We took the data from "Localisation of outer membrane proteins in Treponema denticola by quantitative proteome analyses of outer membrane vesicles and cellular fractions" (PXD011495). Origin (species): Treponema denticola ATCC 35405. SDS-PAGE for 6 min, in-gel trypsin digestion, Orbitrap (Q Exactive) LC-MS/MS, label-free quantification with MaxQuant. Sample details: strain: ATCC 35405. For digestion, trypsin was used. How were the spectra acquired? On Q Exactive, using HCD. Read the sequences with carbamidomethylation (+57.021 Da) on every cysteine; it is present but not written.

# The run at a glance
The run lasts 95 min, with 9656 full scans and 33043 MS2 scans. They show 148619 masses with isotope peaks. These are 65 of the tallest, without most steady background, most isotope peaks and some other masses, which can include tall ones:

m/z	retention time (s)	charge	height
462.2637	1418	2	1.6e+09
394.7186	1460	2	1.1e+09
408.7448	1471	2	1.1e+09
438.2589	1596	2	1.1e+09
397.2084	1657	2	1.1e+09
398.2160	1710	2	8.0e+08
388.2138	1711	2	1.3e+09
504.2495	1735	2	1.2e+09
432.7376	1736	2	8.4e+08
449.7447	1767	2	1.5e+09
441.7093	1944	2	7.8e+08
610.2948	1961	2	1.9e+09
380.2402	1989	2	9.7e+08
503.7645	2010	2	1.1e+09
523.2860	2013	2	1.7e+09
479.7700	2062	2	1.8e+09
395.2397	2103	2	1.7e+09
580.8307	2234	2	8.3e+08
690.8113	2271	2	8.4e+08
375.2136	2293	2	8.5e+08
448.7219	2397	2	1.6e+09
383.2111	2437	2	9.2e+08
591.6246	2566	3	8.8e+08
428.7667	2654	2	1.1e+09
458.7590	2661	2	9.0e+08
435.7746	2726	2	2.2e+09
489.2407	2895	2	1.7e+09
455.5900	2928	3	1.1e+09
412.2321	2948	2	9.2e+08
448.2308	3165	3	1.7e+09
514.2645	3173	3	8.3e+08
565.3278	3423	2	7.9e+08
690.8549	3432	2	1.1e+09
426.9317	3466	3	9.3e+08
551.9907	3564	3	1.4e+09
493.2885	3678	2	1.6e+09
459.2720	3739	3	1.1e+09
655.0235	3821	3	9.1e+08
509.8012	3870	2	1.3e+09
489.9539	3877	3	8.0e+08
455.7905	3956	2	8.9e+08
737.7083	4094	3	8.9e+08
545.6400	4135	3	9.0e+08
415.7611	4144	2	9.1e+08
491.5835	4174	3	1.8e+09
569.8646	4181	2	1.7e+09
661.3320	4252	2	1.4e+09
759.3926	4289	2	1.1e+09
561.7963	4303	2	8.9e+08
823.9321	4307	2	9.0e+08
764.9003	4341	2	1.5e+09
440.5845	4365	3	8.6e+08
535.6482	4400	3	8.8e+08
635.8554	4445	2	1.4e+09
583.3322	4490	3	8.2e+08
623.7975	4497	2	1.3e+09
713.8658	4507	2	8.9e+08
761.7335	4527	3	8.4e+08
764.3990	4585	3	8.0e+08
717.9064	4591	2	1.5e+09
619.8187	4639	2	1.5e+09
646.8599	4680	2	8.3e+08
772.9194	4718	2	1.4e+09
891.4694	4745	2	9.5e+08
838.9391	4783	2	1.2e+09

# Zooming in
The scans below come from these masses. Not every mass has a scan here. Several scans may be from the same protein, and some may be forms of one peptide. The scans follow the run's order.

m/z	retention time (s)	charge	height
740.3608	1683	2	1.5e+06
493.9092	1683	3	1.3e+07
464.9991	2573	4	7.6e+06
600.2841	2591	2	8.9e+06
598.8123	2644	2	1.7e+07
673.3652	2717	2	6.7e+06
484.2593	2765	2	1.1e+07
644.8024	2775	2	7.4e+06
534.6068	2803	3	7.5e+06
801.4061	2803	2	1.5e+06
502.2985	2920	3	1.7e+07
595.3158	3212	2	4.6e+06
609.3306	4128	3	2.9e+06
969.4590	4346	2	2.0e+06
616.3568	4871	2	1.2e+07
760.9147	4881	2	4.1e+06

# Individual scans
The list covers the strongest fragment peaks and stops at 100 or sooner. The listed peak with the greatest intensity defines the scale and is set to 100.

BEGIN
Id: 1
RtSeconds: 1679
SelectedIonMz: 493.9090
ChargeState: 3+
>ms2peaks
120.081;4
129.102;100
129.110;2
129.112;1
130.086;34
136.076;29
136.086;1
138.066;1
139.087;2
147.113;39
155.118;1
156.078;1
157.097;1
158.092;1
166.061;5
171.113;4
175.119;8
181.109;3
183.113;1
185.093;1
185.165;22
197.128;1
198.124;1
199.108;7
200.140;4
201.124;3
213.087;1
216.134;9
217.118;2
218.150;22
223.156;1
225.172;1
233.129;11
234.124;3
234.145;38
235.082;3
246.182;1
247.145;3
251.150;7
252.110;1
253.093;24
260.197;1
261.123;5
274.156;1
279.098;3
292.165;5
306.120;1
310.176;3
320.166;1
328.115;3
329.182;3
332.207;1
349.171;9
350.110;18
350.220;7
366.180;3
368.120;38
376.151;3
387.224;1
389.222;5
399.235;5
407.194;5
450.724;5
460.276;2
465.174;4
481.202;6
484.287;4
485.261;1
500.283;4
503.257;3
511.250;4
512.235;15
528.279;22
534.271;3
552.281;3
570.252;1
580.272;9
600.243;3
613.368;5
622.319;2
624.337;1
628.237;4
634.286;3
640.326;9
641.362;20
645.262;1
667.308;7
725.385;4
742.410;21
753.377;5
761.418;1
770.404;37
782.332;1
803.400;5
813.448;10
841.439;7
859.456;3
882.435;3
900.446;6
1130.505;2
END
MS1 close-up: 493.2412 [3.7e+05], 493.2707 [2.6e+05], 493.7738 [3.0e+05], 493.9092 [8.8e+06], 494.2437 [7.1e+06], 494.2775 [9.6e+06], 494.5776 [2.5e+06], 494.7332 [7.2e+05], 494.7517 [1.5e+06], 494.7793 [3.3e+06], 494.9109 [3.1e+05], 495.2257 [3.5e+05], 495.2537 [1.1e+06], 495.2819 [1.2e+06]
Best match: VIHDDPYKYDSK
Conf.: 0.99
Protein: Uncharacterized protein (TDE_2048, Q73L18)
What each peak is: 129.10 -> y1-H2O, 130.09 -> y1-NH3, 136.08 -> imm Y, 147.11 -> y1, 185.17 -> a2, 216.13 -> y2-H2O, 217.12 -> y2-NH3, 233.13 -> b4++, 234.15 -> y2, 328.12 -> int. DDP, 332.21 -> b3-H2O, 349.17 -> y3, 350.22 -> b3, 366.18 -> int. IHD, 368.12 -> int. HDD, 376.15 -> int. DPY, 389.22 -> int. PYK, 407.19 -> int. KYD, 450.72 -> y7++, 465.17 -> int. HDDP, 481.20 -> int. IHDD, 512.24 -> y4, 552.28 -> a5, 580.27 -> b5, 622.32 -> y5-H2O, 634.29 -> y10++, 640.33 -> y5, 667.31 -> b11++, 803.40 -> y6, 882.44 -> y7-H2O, 900.45 -> y7, 1130.51 -> y9

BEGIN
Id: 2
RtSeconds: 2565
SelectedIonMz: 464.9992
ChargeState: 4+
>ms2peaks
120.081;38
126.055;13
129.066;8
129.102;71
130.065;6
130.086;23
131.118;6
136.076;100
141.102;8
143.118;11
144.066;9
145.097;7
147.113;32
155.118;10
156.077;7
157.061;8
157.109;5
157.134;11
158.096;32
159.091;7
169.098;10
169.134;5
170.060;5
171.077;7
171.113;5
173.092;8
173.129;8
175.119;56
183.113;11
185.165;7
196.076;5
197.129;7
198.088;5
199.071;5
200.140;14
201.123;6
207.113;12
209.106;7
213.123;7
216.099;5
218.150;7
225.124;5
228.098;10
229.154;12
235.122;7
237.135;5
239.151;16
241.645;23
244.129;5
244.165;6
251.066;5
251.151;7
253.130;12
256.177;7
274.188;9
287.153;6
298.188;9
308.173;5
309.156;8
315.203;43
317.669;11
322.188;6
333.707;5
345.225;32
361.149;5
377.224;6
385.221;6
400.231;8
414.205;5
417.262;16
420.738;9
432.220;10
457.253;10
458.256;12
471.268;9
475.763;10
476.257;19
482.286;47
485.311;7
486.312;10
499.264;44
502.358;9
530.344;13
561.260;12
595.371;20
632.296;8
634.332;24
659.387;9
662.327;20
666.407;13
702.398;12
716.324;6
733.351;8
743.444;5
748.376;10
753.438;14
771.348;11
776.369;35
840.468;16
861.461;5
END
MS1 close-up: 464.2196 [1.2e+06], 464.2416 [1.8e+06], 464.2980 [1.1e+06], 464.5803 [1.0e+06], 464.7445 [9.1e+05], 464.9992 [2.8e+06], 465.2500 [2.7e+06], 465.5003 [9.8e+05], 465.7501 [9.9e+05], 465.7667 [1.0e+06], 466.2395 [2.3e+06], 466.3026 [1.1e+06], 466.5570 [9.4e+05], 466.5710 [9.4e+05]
Best match: VRENYNIQSSALHAVR
Conf.: 0.99
Protein: Uncharacterized protein (TDE_2048, Q73L18)
What each peak is: 120.08 -> b2-NH3++, 136.08 -> imm Y, 143.12 -> int. AV-CO, 157.11 -> y1-H2O, 171.11 -> int. AV, 175.12 -> y1, 198.09 -> int. QS-H2O, 216.10 -> int. QS, 239.15 -> b2-NH3, 241.65 -> y4++, 251.15 -> int. LH, 256.18 -> b2, 274.19 -> y2, 298.19 -> y5++, 308.17 -> int. HAV, 322.19 -> int. ALH, 333.71 -> y6++, 345.23 -> y3, 377.22 -> y7++, 385.22 -> b3, 420.74 -> y8++, 471.27 -> a4, 475.76 -> y9-H2O++, 476.26 -> y9-NH3++, 482.29 -> y4, 499.26 -> b4, 595.37 -> y5, 634.33 -> a5, 662.33 -> b5, 666.41 -> y6, 748.38 -> b13-NH3++, 753.44 -> y7, 776.37 -> b6, 840.47 -> y8

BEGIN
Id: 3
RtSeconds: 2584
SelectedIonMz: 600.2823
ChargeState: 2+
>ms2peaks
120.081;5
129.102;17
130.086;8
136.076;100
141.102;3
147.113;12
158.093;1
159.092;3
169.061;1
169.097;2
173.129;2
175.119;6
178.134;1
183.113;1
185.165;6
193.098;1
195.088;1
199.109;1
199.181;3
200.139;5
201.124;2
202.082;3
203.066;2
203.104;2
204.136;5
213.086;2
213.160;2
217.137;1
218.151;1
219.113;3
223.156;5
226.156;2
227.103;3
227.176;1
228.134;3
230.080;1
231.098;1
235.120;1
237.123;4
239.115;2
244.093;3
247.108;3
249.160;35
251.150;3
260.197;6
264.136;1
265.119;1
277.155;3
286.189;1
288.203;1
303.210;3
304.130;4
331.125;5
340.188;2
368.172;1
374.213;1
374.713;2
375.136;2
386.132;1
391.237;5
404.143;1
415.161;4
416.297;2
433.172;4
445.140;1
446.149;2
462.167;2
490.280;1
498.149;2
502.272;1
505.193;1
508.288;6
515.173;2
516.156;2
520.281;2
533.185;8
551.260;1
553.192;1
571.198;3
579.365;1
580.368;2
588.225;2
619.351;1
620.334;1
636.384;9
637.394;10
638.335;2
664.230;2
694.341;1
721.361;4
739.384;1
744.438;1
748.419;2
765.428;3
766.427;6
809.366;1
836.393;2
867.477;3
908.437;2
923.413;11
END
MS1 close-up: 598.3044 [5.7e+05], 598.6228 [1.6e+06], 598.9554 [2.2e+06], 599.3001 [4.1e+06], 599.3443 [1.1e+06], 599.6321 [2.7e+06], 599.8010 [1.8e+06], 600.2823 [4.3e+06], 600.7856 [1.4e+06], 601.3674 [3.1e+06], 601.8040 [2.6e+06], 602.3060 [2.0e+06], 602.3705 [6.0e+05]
Best match: YISDSNEMLK
Conf.: 0.99
Protein: Uncharacterized protein (TDE_2048, Q73L18)
What each peak is: 129.10 -> y1-H2O, 130.09 -> y1-NH3, 136.08 -> imm Y, 147.11 -> y1, 173.13 -> int. IS-CO, 183.11 -> int. IS-H2O, 201.12 -> int. IS, 202.08 -> int. SN, 203.07 -> int. SD, 244.09 -> int. NE, 249.16 -> a2, 260.20 -> y2, 277.16 -> b2, 331.13 -> int. SNE, 374.21 -> y3-NH3, 375.14 -> int. NEM, 391.24 -> y3, 404.14 -> int. SDSN, 446.15 -> int. DSNE, 462.17 -> int. SNEM, 502.27 -> y4-H2O, 520.28 -> y4, 721.36 -> y6, 923.41 -> y8

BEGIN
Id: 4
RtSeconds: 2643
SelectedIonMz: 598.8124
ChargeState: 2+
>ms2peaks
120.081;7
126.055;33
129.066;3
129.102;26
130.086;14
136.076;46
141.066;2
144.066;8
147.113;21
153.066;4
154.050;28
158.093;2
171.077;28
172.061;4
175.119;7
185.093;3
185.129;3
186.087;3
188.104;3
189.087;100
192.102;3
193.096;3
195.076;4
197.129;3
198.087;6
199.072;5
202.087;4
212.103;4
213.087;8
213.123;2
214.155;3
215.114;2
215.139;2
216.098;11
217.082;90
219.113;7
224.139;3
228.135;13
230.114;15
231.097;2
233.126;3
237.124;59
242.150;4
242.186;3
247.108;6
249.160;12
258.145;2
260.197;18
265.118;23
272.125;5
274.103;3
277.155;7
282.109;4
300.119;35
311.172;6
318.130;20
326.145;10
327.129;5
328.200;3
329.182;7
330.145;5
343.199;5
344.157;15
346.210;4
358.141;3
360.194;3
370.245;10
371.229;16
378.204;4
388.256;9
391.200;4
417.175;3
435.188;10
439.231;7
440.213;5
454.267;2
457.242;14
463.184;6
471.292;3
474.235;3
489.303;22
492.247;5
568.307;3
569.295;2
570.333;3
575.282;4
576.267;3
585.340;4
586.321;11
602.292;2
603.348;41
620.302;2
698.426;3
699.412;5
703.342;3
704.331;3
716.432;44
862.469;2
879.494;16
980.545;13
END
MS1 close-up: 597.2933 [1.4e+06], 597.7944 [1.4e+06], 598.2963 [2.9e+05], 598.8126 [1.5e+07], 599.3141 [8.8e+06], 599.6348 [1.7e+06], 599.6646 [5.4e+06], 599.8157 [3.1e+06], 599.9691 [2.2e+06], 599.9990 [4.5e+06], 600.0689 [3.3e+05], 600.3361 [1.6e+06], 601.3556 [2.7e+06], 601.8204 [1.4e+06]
Best match: SETYINTQLK
Conf.: 0.99
Protein: Uncharacterized protein (TDE_2048, Q73L18)
What each peak is: 129.10 -> y1-H2O, 130.09 -> y1-NH3, 136.08 -> imm Y, 147.11 -> y1, 188.10 -> int. NT-CO, 189.09 -> a2, 198.09 -> int. NT-H2O, 199.07 -> b2-H2O, 212.10 -> int. TQ-H2O, 213.09 -> int. ET-H2O, 214.16 -> int. QL-CO, 216.10 -> int. NT, 217.08 -> b2, 228.14 -> int. IN, 230.11 -> int. TQ, 231.10 -> int. ET, 237.12 -> int. TY-CO, 242.15 -> int. QL, 242.19 -> y2-H2O, 247.11 -> int. TY-H2O, 249.16 -> int. YI-CO, 260.20 -> y2, 265.12 -> int. TY, 277.16 -> int. YI, 300.12 -> b3-H2O, 311.17 -> int. INT-H2O, 318.13 -> b3, 326.15 -> int. NTQ-H2O, 329.18 -> int. INT, 343.20 -> int. TQL, 344.16 -> int. NTQ, 360.19 -> int. TYI-H2O, 370.25 -> y3-H2O, 371.23 -> y3-NH3, 378.20 -> int. TYI, 388.26 -> y3, 391.20 -> int. YIN, 457.24 -> int. INTQ, 463.18 -> b4-H2O, 471.29 -> y4-H2O, 489.30 -> y4, 492.25 -> int. TYIN, 576.27 -> b5-H2O, 585.34 -> y5-H2O, 586.32 -> y5-NH3, 603.35 -> y5, 698.43 -> y6-H2O, 716.43 -> y6, 862.47 -> y7-NH3, 879.49 -> y7, 980.55 -> y8

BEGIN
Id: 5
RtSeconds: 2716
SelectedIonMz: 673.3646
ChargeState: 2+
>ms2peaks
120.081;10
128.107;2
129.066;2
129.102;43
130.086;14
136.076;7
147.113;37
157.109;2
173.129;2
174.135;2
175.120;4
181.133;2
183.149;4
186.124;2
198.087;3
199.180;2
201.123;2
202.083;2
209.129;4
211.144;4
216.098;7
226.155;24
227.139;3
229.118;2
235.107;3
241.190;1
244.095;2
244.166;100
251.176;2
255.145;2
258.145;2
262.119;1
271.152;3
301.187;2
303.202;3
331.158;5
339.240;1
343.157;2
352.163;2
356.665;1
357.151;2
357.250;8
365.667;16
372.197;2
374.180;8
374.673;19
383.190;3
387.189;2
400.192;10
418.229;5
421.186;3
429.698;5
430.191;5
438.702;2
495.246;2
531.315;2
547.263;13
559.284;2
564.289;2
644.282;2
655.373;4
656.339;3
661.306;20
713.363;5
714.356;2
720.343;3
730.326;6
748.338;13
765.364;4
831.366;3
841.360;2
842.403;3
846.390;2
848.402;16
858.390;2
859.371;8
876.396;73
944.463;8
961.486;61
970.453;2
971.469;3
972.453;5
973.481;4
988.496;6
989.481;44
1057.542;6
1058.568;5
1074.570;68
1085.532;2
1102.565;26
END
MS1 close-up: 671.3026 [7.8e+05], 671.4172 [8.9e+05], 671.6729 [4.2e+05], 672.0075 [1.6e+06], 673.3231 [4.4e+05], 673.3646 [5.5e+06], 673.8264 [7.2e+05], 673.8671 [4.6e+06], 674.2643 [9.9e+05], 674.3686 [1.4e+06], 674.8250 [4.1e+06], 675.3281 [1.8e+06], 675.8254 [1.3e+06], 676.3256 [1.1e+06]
Best match: RNEFNSQILPK
Conf.: 0.99
Protein: Uncharacterized protein (TDE_2048, Q73L18)
What each peak is: 120.08 -> imm F, 129.10 -> y1-H2O, 130.09 -> y1-NH3, 147.11 -> y1, 183.15 -> int. LP-CO, 198.09 -> int. SQ-H2O, 202.08 -> int. NS, 211.14 -> int. LP, 216.10 -> int. SQ, 226.16 -> y2-H2O, 227.14 -> y2-NH3, 244.10 -> int. NE, 244.17 -> y2, 262.12 -> int. FN, 271.15 -> b2, 331.16 -> b5++, 339.24 -> y3-H2O, 357.25 -> y3, 365.67 -> b6-H2O++, 372.20 -> a3, 374.67 -> b6++, 400.19 -> b3, 429.70 -> b7-H2O++, 430.19 -> b7-NH3++, 438.70 -> b7++, 495.25 -> b8++, 547.26 -> b4, 644.28 -> b5-NH3, 661.31 -> b5, 720.34 -> a6, 730.33 -> b6-H2O, 748.34 -> b6, 848.40 -> a7, 858.39 -> b7-H2O, 859.37 -> b7-NH3, 876.40 -> b7, 961.49 -> a8, 971.47 -> b8-H2O, 972.45 -> b8-NH3, 989.48 -> b8, 1074.57 -> a9, 1085.53 -> b9-NH3, 1102.57 -> b9

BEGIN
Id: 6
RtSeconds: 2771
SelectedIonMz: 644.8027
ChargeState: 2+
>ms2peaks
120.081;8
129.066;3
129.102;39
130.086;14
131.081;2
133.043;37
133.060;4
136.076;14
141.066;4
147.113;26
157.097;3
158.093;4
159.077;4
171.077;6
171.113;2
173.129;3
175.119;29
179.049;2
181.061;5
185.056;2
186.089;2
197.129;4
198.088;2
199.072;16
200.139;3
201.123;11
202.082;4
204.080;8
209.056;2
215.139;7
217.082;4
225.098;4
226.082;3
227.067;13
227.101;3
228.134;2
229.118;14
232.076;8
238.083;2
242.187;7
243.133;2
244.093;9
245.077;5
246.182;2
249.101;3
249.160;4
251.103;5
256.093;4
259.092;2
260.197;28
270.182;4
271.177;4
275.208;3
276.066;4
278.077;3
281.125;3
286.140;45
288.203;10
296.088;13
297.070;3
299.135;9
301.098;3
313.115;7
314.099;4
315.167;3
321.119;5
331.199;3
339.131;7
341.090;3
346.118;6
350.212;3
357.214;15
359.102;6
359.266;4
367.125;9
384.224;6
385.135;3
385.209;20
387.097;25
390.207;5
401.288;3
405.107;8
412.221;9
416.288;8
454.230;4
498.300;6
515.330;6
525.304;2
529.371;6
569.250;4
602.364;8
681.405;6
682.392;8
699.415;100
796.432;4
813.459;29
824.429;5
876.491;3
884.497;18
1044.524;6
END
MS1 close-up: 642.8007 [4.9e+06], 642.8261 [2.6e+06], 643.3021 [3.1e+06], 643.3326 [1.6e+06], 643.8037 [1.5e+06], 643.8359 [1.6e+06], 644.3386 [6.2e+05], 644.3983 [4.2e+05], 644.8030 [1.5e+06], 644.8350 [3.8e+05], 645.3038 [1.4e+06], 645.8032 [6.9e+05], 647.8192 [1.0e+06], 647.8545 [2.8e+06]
Best match: EDCANPSNILR
Conf.: 0.99
Protein: Uncharacterized protein (TDE_2048, Q73L18)
What each peak is: 133.04 -> imm C(cam), 158.09 -> y1-NH3, 175.12 -> y1, 217.08 -> a2, 227.07 -> b2-H2O, 245.08 -> b2, 271.18 -> y2-NH3, 281.13 -> int. NPS-H2O, 288.20 -> y2, 299.14 -> int. NPS, 315.17 -> int. SNI, 346.12 -> int. CAN, 350.21 -> y6++, 387.10 -> b3-H2O, 401.29 -> y3, 405.11 -> b3, 412.22 -> int. PSNI, 498.30 -> y4-NH3, 515.33 -> y4, 525.30 -> int. PSNIL, 602.36 -> y5, 681.41 -> y6-H2O, 682.39 -> y6-NH3, 699.42 -> y6, 796.43 -> y7-NH3, 813.46 -> y7, 884.50 -> y8, 1044.52 -> y9

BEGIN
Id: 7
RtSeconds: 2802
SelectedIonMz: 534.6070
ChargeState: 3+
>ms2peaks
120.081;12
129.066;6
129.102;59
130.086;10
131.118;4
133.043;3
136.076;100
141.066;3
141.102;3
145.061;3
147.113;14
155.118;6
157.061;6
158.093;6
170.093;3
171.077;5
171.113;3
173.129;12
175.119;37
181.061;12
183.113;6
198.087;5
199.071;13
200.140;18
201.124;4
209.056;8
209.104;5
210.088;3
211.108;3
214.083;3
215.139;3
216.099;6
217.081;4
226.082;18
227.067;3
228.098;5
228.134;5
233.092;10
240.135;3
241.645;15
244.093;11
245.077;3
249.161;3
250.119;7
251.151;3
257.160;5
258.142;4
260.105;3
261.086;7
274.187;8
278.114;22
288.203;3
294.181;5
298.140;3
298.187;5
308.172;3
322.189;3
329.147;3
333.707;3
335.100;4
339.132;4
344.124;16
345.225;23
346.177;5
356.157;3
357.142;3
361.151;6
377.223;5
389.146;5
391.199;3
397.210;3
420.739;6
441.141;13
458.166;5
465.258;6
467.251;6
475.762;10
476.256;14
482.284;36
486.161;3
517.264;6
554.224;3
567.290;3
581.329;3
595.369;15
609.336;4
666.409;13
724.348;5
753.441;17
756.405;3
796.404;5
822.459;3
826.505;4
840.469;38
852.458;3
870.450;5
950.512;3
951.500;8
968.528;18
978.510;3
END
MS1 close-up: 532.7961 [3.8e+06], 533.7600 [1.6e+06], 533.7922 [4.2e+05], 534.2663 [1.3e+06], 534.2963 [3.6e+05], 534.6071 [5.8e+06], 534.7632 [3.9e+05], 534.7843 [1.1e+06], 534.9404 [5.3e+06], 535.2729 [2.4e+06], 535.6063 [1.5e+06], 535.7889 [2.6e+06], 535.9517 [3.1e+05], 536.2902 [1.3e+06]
Compared with scan 2, the neutral mass is about 255.17 Da lighter. Recurring here: scan 2's y5, y5++, y6, y6++, y7, y7++, y8 and y8++. Shifted by that mass: scan 2's b4 to 244.09 (b2 here).
Best match: ENYNIQSSALHAVR
Conf.: 0.99
Protein: Uncharacterized protein (TDE_2048, Q73L18)
What each peak is: 136.08 -> imm Y, 158.09 -> y1-NH3, 171.11 -> int. AV, 175.12 -> y1, 200.14 -> int. NI-CO, 209.10 -> int. HA, 216.10 -> a2, 226.08 -> b2-H2O, 227.07 -> b2-NH3, 228.13 -> int. NI, 241.65 -> y4++, 244.09 -> b2, 250.12 -> int. NY-CO, 251.15 -> int. LH, 257.16 -> y2-NH3, 274.19 -> y2, 278.11 -> int. NY, 298.19 -> y5++, 308.17 -> int. HAV, 322.19 -> int. ALH, 333.71 -> y6++, 345.23 -> y3, 377.22 -> y7++, 389.15 -> b3-H2O, 391.20 -> int. YNI, 420.74 -> y8++, 465.26 -> y4-NH3, 475.76 -> y9-H2O++, 476.26 -> y9-NH3++, 482.28 -> y4, 595.37 -> y5, 666.41 -> y6, 753.44 -> y7, 822.46 -> y8-H2O, 840.47 -> y8, 950.51 -> y9-H2O, 951.50 -> y9-NH3, 968.53 -> y9

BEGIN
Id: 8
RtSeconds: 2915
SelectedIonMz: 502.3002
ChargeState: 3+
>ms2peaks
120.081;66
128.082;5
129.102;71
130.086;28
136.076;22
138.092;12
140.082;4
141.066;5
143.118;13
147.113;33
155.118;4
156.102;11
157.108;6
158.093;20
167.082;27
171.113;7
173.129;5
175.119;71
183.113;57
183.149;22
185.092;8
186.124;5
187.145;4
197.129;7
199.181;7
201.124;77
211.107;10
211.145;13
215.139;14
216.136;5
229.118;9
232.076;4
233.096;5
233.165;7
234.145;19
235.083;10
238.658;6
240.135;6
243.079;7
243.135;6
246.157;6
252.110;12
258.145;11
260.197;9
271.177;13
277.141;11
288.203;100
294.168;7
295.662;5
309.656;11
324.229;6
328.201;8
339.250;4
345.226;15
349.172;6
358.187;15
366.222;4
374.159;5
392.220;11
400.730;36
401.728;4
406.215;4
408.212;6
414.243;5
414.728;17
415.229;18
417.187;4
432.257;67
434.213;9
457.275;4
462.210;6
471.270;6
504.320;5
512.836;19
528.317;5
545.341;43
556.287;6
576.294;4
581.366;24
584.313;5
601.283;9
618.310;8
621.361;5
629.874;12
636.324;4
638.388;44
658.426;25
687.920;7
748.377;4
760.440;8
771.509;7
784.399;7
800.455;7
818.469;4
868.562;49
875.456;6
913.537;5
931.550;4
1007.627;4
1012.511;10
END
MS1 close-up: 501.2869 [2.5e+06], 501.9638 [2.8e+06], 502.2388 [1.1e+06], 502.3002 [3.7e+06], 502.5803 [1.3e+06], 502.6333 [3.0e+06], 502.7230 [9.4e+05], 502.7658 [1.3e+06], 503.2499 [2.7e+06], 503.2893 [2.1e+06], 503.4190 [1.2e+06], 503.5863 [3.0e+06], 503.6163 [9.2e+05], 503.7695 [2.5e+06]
Best match: EVNHRPILISGLR with an M+1 precursor
Conf.: 0.99
Protein: Uncharacterized protein (TDE_2048, Q73L18)
What each peak is: 143.12 -> int. GL-CO, 157.11 -> y1-H2O, 158.09 -> y1-NH3, 171.11 -> int. GL, 175.12 -> y1, 183.15 -> int. PI-CO, 201.12 -> a2, 211.11 -> b2-H2O, 211.15 -> int. PI, 229.12 -> b2, 240.14 -> int. ISG-H2O, 252.11 -> int. NH, 258.15 -> int. ISG, 271.18 -> y2-NH3, 288.20 -> y2, 294.17 -> int. HR, 309.66 -> b5-H2O++, 324.23 -> int. PIL, 328.20 -> y3-NH3, 345.23 -> y3, 358.19 -> b6-H2O++, 408.21 -> int. NHR, 414.24 -> y4-H2O, 414.73 -> b7-H2O++, 415.23 -> y4-NH3, 432.26 -> y4, 462.21 -> b4-H2O, 471.27 -> b8-H2O++, 504.32 -> y9-NH3++, 512.84 -> y9++, 528.32 -> y5-NH3, 545.34 -> y5, 581.37 -> y10++, 618.31 -> b5-H2O, 629.87 -> y11-NH3++, 636.32 -> b5, 638.39 -> y11++, 658.43 -> y6, 687.92 -> y12++, 771.51 -> y7, 868.56 -> y8

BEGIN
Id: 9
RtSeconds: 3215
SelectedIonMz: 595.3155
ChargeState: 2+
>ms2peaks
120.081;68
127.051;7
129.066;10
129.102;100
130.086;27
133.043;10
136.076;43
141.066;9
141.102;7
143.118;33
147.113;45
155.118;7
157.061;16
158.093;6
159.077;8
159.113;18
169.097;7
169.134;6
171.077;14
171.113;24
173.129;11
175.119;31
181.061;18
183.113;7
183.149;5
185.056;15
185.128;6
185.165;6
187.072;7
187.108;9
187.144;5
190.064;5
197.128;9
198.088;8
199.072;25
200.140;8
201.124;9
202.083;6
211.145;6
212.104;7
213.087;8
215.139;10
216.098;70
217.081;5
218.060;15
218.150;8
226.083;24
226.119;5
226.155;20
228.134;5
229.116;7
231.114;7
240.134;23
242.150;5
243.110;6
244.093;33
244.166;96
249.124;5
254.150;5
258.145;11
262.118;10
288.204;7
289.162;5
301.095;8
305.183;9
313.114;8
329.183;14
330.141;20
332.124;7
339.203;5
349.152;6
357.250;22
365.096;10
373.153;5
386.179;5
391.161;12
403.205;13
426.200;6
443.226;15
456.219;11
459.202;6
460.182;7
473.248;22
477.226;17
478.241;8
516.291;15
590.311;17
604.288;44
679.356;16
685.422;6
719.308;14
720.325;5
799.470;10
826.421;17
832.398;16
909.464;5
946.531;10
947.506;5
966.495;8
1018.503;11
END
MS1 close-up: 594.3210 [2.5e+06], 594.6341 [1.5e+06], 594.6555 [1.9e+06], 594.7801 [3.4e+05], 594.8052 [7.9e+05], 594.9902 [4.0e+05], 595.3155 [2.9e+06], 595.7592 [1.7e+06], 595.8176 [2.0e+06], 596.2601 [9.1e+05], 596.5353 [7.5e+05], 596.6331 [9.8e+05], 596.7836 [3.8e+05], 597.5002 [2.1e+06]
Relative to scan 5, the neutral mass is about 156.10 Da lighter. Recurring here: that scan's y1, y2 and y3. Moved by the same mass: scan 5's b3 to 244.09 (b2 here), b4 to 391.16 (b3 here).
Best match: NEFNSQILPK
Conf.: 0.99
Protein: Uncharacterized protein (TDE_2048, Q73L18)
What each peak is: 120.08 -> imm F, 129.10 -> y1-H2O, 130.09 -> y1-NH3, 147.11 -> y1, 216.10 -> a2, 226.08 -> b2-H2O, 226.16 -> y2-H2O, 244.09 -> b2, 244.17 -> y2, 329.18 -> int. SQI, 330.14 -> int. NSQ, 349.15 -> int. FNS, 357.25 -> y3, 373.15 -> b3-H2O, 391.16 -> b3, 443.23 -> int. NSQI, 685.42 -> y6, 799.47 -> y7, 946.53 -> y8

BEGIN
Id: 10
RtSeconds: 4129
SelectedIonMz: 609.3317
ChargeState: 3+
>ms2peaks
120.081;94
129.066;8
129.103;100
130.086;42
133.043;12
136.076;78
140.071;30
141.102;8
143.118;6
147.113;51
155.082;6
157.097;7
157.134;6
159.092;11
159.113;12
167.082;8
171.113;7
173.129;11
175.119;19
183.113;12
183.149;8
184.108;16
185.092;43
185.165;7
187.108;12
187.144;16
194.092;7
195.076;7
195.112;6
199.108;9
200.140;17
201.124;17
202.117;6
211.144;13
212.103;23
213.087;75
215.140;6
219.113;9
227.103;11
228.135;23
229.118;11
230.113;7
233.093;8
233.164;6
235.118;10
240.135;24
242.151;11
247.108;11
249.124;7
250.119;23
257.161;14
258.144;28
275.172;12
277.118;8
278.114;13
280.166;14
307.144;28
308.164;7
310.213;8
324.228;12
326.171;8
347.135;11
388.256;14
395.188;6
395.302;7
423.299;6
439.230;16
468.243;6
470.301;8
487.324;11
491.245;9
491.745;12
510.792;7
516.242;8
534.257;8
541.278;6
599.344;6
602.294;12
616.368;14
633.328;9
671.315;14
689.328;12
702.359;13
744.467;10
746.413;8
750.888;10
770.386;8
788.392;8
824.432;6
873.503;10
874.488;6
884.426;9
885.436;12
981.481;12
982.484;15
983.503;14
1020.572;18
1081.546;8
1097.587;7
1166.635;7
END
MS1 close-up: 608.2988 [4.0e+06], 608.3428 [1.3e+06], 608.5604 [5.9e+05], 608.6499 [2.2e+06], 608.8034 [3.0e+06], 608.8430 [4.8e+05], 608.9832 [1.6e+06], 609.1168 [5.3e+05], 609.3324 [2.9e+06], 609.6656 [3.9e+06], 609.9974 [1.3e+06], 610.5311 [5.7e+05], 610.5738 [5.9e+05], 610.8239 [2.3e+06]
Best match: QTINYSVFEKEVLQK
Conf.: 0.99
Protein: Uncharacterized protein (TDE_2048, Q73L18)
What each peak is: 120.08 -> imm F, 129.10 -> y1-H2O, 130.09 -> y1-NH3, 136.08 -> imm Y, 147.11 -> y1, 202.12 -> a2, 212.10 -> b2-H2O, 213.09 -> b2-NH3, 230.11 -> b2, 257.16 -> y2-H2O, 258.14 -> y2-NH3, 275.17 -> y2, 326.17 -> b3-NH3, 388.26 -> y3, 439.23 -> b4-H2O, 470.30 -> y4-NH3, 487.32 -> y4, 510.79 -> y8++, 534.26 -> int. FEKE, 599.34 -> y5-NH3, 602.29 -> b5-H2O, 616.37 -> y5, 689.33 -> b6-H2O, 744.47 -> y6, 788.39 -> b7-H2O, 873.50 -> y7, 1020.57 -> y8

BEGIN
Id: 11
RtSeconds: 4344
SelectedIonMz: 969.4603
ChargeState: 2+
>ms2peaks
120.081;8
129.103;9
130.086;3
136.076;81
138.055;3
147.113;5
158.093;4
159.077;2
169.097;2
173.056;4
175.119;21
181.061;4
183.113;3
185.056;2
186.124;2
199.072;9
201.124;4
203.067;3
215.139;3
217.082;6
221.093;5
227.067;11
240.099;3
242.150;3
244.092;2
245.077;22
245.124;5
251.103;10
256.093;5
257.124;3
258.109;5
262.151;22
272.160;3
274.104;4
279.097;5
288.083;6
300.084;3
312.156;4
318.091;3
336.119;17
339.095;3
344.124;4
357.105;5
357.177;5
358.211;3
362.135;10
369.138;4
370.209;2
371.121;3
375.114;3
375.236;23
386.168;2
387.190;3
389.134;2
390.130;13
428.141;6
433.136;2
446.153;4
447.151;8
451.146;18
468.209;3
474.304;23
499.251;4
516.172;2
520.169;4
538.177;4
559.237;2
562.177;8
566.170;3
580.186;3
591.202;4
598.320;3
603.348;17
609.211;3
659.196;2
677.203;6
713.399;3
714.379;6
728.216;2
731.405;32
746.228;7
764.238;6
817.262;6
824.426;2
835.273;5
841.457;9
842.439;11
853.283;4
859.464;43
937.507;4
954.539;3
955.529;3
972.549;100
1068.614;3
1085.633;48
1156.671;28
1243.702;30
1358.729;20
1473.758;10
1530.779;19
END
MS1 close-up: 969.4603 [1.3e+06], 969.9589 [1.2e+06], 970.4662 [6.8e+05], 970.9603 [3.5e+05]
Best match: EDYGDDSAILQQEVLSR
Conf.: 0.99
Protein: Uncharacterized protein (TDE_2048, Q73L18)
What each peak is: 136.08 -> imm Y, 158.09 -> y1-NH3, 159.08 -> int. SA, 173.06 -> int. GD, 175.12 -> y1, 183.11 -> int. LS-H2O, 185.06 -> int. DS-H2O, 201.12 -> int. LS, 203.07 -> int. DS, 217.08 -> a2, 221.09 -> int. YG, 227.07 -> b2-H2O, 240.10 -> int. QE-H2O, 242.15 -> int. LQ, 245.08 -> b2, 245.12 -> y2-NH3, 251.10 -> int. DY-CO, 256.09 -> int. DSA-H2O, 257.12 -> int. QQ, 258.11 -> int. QE, 262.15 -> y2, 272.16 -> int. SAI, 274.10 -> int. DSA, 279.10 -> int. DY, 288.08 -> int. GDD, 300.08 -> int. DDS-H2O, 318.09 -> int. DDS, 336.12 -> int. DYG, 357.18 -> int. QEV, 358.21 -> y3-NH3, 370.21 -> int. LQQ, 375.11 -> int. GDDS, 375.24 -> y3, 386.17 -> int. QQE, 387.19 -> int. DSAI, 390.13 -> b3-H2O, 447.15 -> b4-H2O, 451.15 -> int. DYGD, 474.30 -> y4, 499.25 -> int. LQQE, 562.18 -> b5-H2O, 580.19 -> b5, 603.35 -> y5, 677.20 -> b6-H2O, 713.40 -> y6-H2O, 714.38 -> y6-NH3, 731.41 -> y6, 764.24 -> b7-H2O, 835.27 -> b8-H2O, 841.46 -> y7-H2O, 842.44 -> y7-NH3, 853.28 -> b8, 859.46 -> y7, 954.54 -> y8-H2O, 955.53 -> y8-NH3, 972.55 -> y8, 1068.61 -> y9-NH3, 1085.63 -> y9, 1156.67 -> y10, 1243.70 -> y11, 1358.73 -> y12, 1473.76 -> y13, 1530.78 -> y14

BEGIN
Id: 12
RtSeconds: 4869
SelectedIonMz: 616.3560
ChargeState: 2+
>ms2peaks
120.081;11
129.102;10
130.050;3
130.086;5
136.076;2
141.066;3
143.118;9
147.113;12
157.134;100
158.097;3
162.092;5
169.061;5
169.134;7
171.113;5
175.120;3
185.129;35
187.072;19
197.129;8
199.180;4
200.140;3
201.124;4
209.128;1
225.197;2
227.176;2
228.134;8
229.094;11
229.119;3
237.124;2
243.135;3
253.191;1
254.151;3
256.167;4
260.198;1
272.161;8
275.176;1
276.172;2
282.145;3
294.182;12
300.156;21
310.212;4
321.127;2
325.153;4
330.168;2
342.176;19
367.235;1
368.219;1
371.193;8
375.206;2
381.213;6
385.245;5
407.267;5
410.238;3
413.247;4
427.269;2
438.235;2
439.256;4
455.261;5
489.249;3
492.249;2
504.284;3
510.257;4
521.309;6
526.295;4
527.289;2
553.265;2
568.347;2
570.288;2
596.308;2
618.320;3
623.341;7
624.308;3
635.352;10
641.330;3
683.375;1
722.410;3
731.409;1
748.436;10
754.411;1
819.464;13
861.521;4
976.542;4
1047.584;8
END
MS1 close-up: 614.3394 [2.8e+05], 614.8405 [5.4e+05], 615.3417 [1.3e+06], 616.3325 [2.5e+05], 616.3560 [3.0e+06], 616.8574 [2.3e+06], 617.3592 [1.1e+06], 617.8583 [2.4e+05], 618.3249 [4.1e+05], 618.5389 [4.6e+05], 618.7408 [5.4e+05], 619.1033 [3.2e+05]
Best match: AIADIINNLFK
Conf.: 0.99
Protein: Uncharacterized protein (TDE_2048, Q73L18)
What each peak is: 120.08 -> imm F, 129.10 -> y1-H2O, 130.09 -> y1-NH3, 147.11 -> y1, 157.13 -> a2, 185.13 -> b2, 187.07 -> int. AD, 199.18 -> int. II-CO, 200.14 -> int. IN-CO, 201.12 -> int. DI-CO, 227.18 -> int. II, 228.13 -> int. IN, 229.09 -> int. NN, 229.12 -> int. DI, 256.17 -> b3, 276.17 -> y2-H2O, 294.18 -> y2, 300.16 -> int. IAD, 342.18 -> int. INN, 371.19 -> b4, 375.21 -> int. NLF, 407.27 -> y3, 455.26 -> int. IINN, 489.25 -> int. NNLF, 504.28 -> y4-NH3, 521.31 -> y4, 618.32 -> y5-NH3, 635.35 -> y5, 731.41 -> y6-NH3, 748.44 -> y6, 861.52 -> y7, 976.54 -> y8, 1047.58 -> y9

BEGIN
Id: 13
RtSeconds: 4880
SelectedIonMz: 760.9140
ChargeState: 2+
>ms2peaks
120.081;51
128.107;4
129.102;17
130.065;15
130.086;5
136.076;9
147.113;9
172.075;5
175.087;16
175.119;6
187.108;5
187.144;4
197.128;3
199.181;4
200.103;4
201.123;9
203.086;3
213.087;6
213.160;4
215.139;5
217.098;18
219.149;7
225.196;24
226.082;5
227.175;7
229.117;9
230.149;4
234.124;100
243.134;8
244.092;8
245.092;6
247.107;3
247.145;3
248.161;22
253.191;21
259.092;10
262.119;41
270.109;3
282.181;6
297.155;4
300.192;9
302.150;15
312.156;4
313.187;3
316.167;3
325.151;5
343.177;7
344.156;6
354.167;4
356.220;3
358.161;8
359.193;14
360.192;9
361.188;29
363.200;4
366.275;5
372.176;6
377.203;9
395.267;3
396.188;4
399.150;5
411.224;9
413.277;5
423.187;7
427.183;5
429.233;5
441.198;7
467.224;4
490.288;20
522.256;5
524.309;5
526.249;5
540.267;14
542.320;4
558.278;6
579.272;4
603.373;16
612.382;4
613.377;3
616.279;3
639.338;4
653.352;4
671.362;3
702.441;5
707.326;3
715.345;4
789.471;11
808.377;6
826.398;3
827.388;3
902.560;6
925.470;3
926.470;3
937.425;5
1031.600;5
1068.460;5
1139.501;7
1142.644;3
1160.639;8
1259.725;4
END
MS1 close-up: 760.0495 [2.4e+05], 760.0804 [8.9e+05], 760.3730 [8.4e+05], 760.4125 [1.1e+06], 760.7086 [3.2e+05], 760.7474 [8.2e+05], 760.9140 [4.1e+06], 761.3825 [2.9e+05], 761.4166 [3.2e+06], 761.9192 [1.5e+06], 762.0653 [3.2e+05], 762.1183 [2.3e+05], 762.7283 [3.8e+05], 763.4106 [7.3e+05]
Best match: NFVEELSVILETK
Conf.: 0.99
Protein: Uncharacterized protein (TDE_2048, Q73L18)
What each peak is: 120.08 -> imm F, 129.10 -> y1-H2O, 130.09 -> y1-NH3, 147.11 -> y1, 187.11 -> int. SV, 199.18 -> int. IL-CO, 201.12 -> int. LS, 213.16 -> int. VI, 215.14 -> int. EL-CO, 219.15 -> int. FV-CO, 227.18 -> int. IL, 229.12 -> int. VE, 230.15 -> y2-H2O, 234.12 -> a2, 243.13 -> int. EL, 245.09 -> b2-NH3, 247.15 -> int. FV, 248.16 -> y2, 259.09 -> int. EE, 262.12 -> b2, 282.18 -> int. LSV-H2O, 300.19 -> int. LSV, 343.18 -> b3-H2O, 354.17 -> int. EEL-H2O, 356.22 -> int. ILE, 358.16 -> int. VEE, 359.19 -> y3-H2O, 361.19 -> b3, 372.18 -> int. EEL, 377.20 -> y3, 413.28 -> int. LSVI, 429.23 -> int. ELSV, 490.29 -> y4, 603.37 -> y5, 702.44 -> y6, 789.47 -> y7, 902.56 -> y8, 1031.60 -> y9, 1160.64 -> y10

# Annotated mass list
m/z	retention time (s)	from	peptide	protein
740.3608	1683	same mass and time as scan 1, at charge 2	VIHDDPYKYDSK	Uncharacterized protein (Q73L18)
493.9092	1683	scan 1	VIHDDPYKYDSK	Uncharacterized protein (Q73L18)
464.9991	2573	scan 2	VRENYNIQSSALHAVR	Uncharacterized protein (Q73L18)
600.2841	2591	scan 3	YISDSNEMLK	Uncharacterized protein (Q73L18)
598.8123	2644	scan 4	SETYINTQLK	Uncharacterized protein (Q73L18)
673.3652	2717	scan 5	RNEFNSQILPK	Uncharacterized protein (Q73L18)
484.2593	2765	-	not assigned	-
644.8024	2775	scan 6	EDCANPSNILR	Uncharacterized protein (Q73L18)
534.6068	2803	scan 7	ENYNIQSSALHAVR	Uncharacterized protein (Q73L18)
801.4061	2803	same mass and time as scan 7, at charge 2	ENYNIQSSALHAVR	Uncharacterized protein (Q73L18)
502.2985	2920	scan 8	EVNHRPILISGLR with an M+1 precursor	Uncharacterized protein (Q73L18)
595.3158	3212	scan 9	NEFNSQILPK	Uncharacterized protein (Q73L18)
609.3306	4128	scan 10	QTINYSVFEKEVLQK	Uncharacterized protein (Q73L18)
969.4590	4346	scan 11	EDYGDDSAILQQEVLSR	Uncharacterized protein (Q73L18)
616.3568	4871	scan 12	AIADIINNLFK	Uncharacterized protein (Q73L18)
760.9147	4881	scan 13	NFVEELSVILETK	Uncharacterized protein (Q73L18)

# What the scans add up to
- Scans 1, 2, 3, 4, 5, 6, 7, 8, 9, 10, 11, 12 and 13: 13 peptides of Uncharacterized protein (TDE_2048, Q73L18). These scans cover residues 6-45, 53-64, 141-151, 171-180, 207-217, 243-259, 273-285, 351-365 and 398-407 of its 467 residues.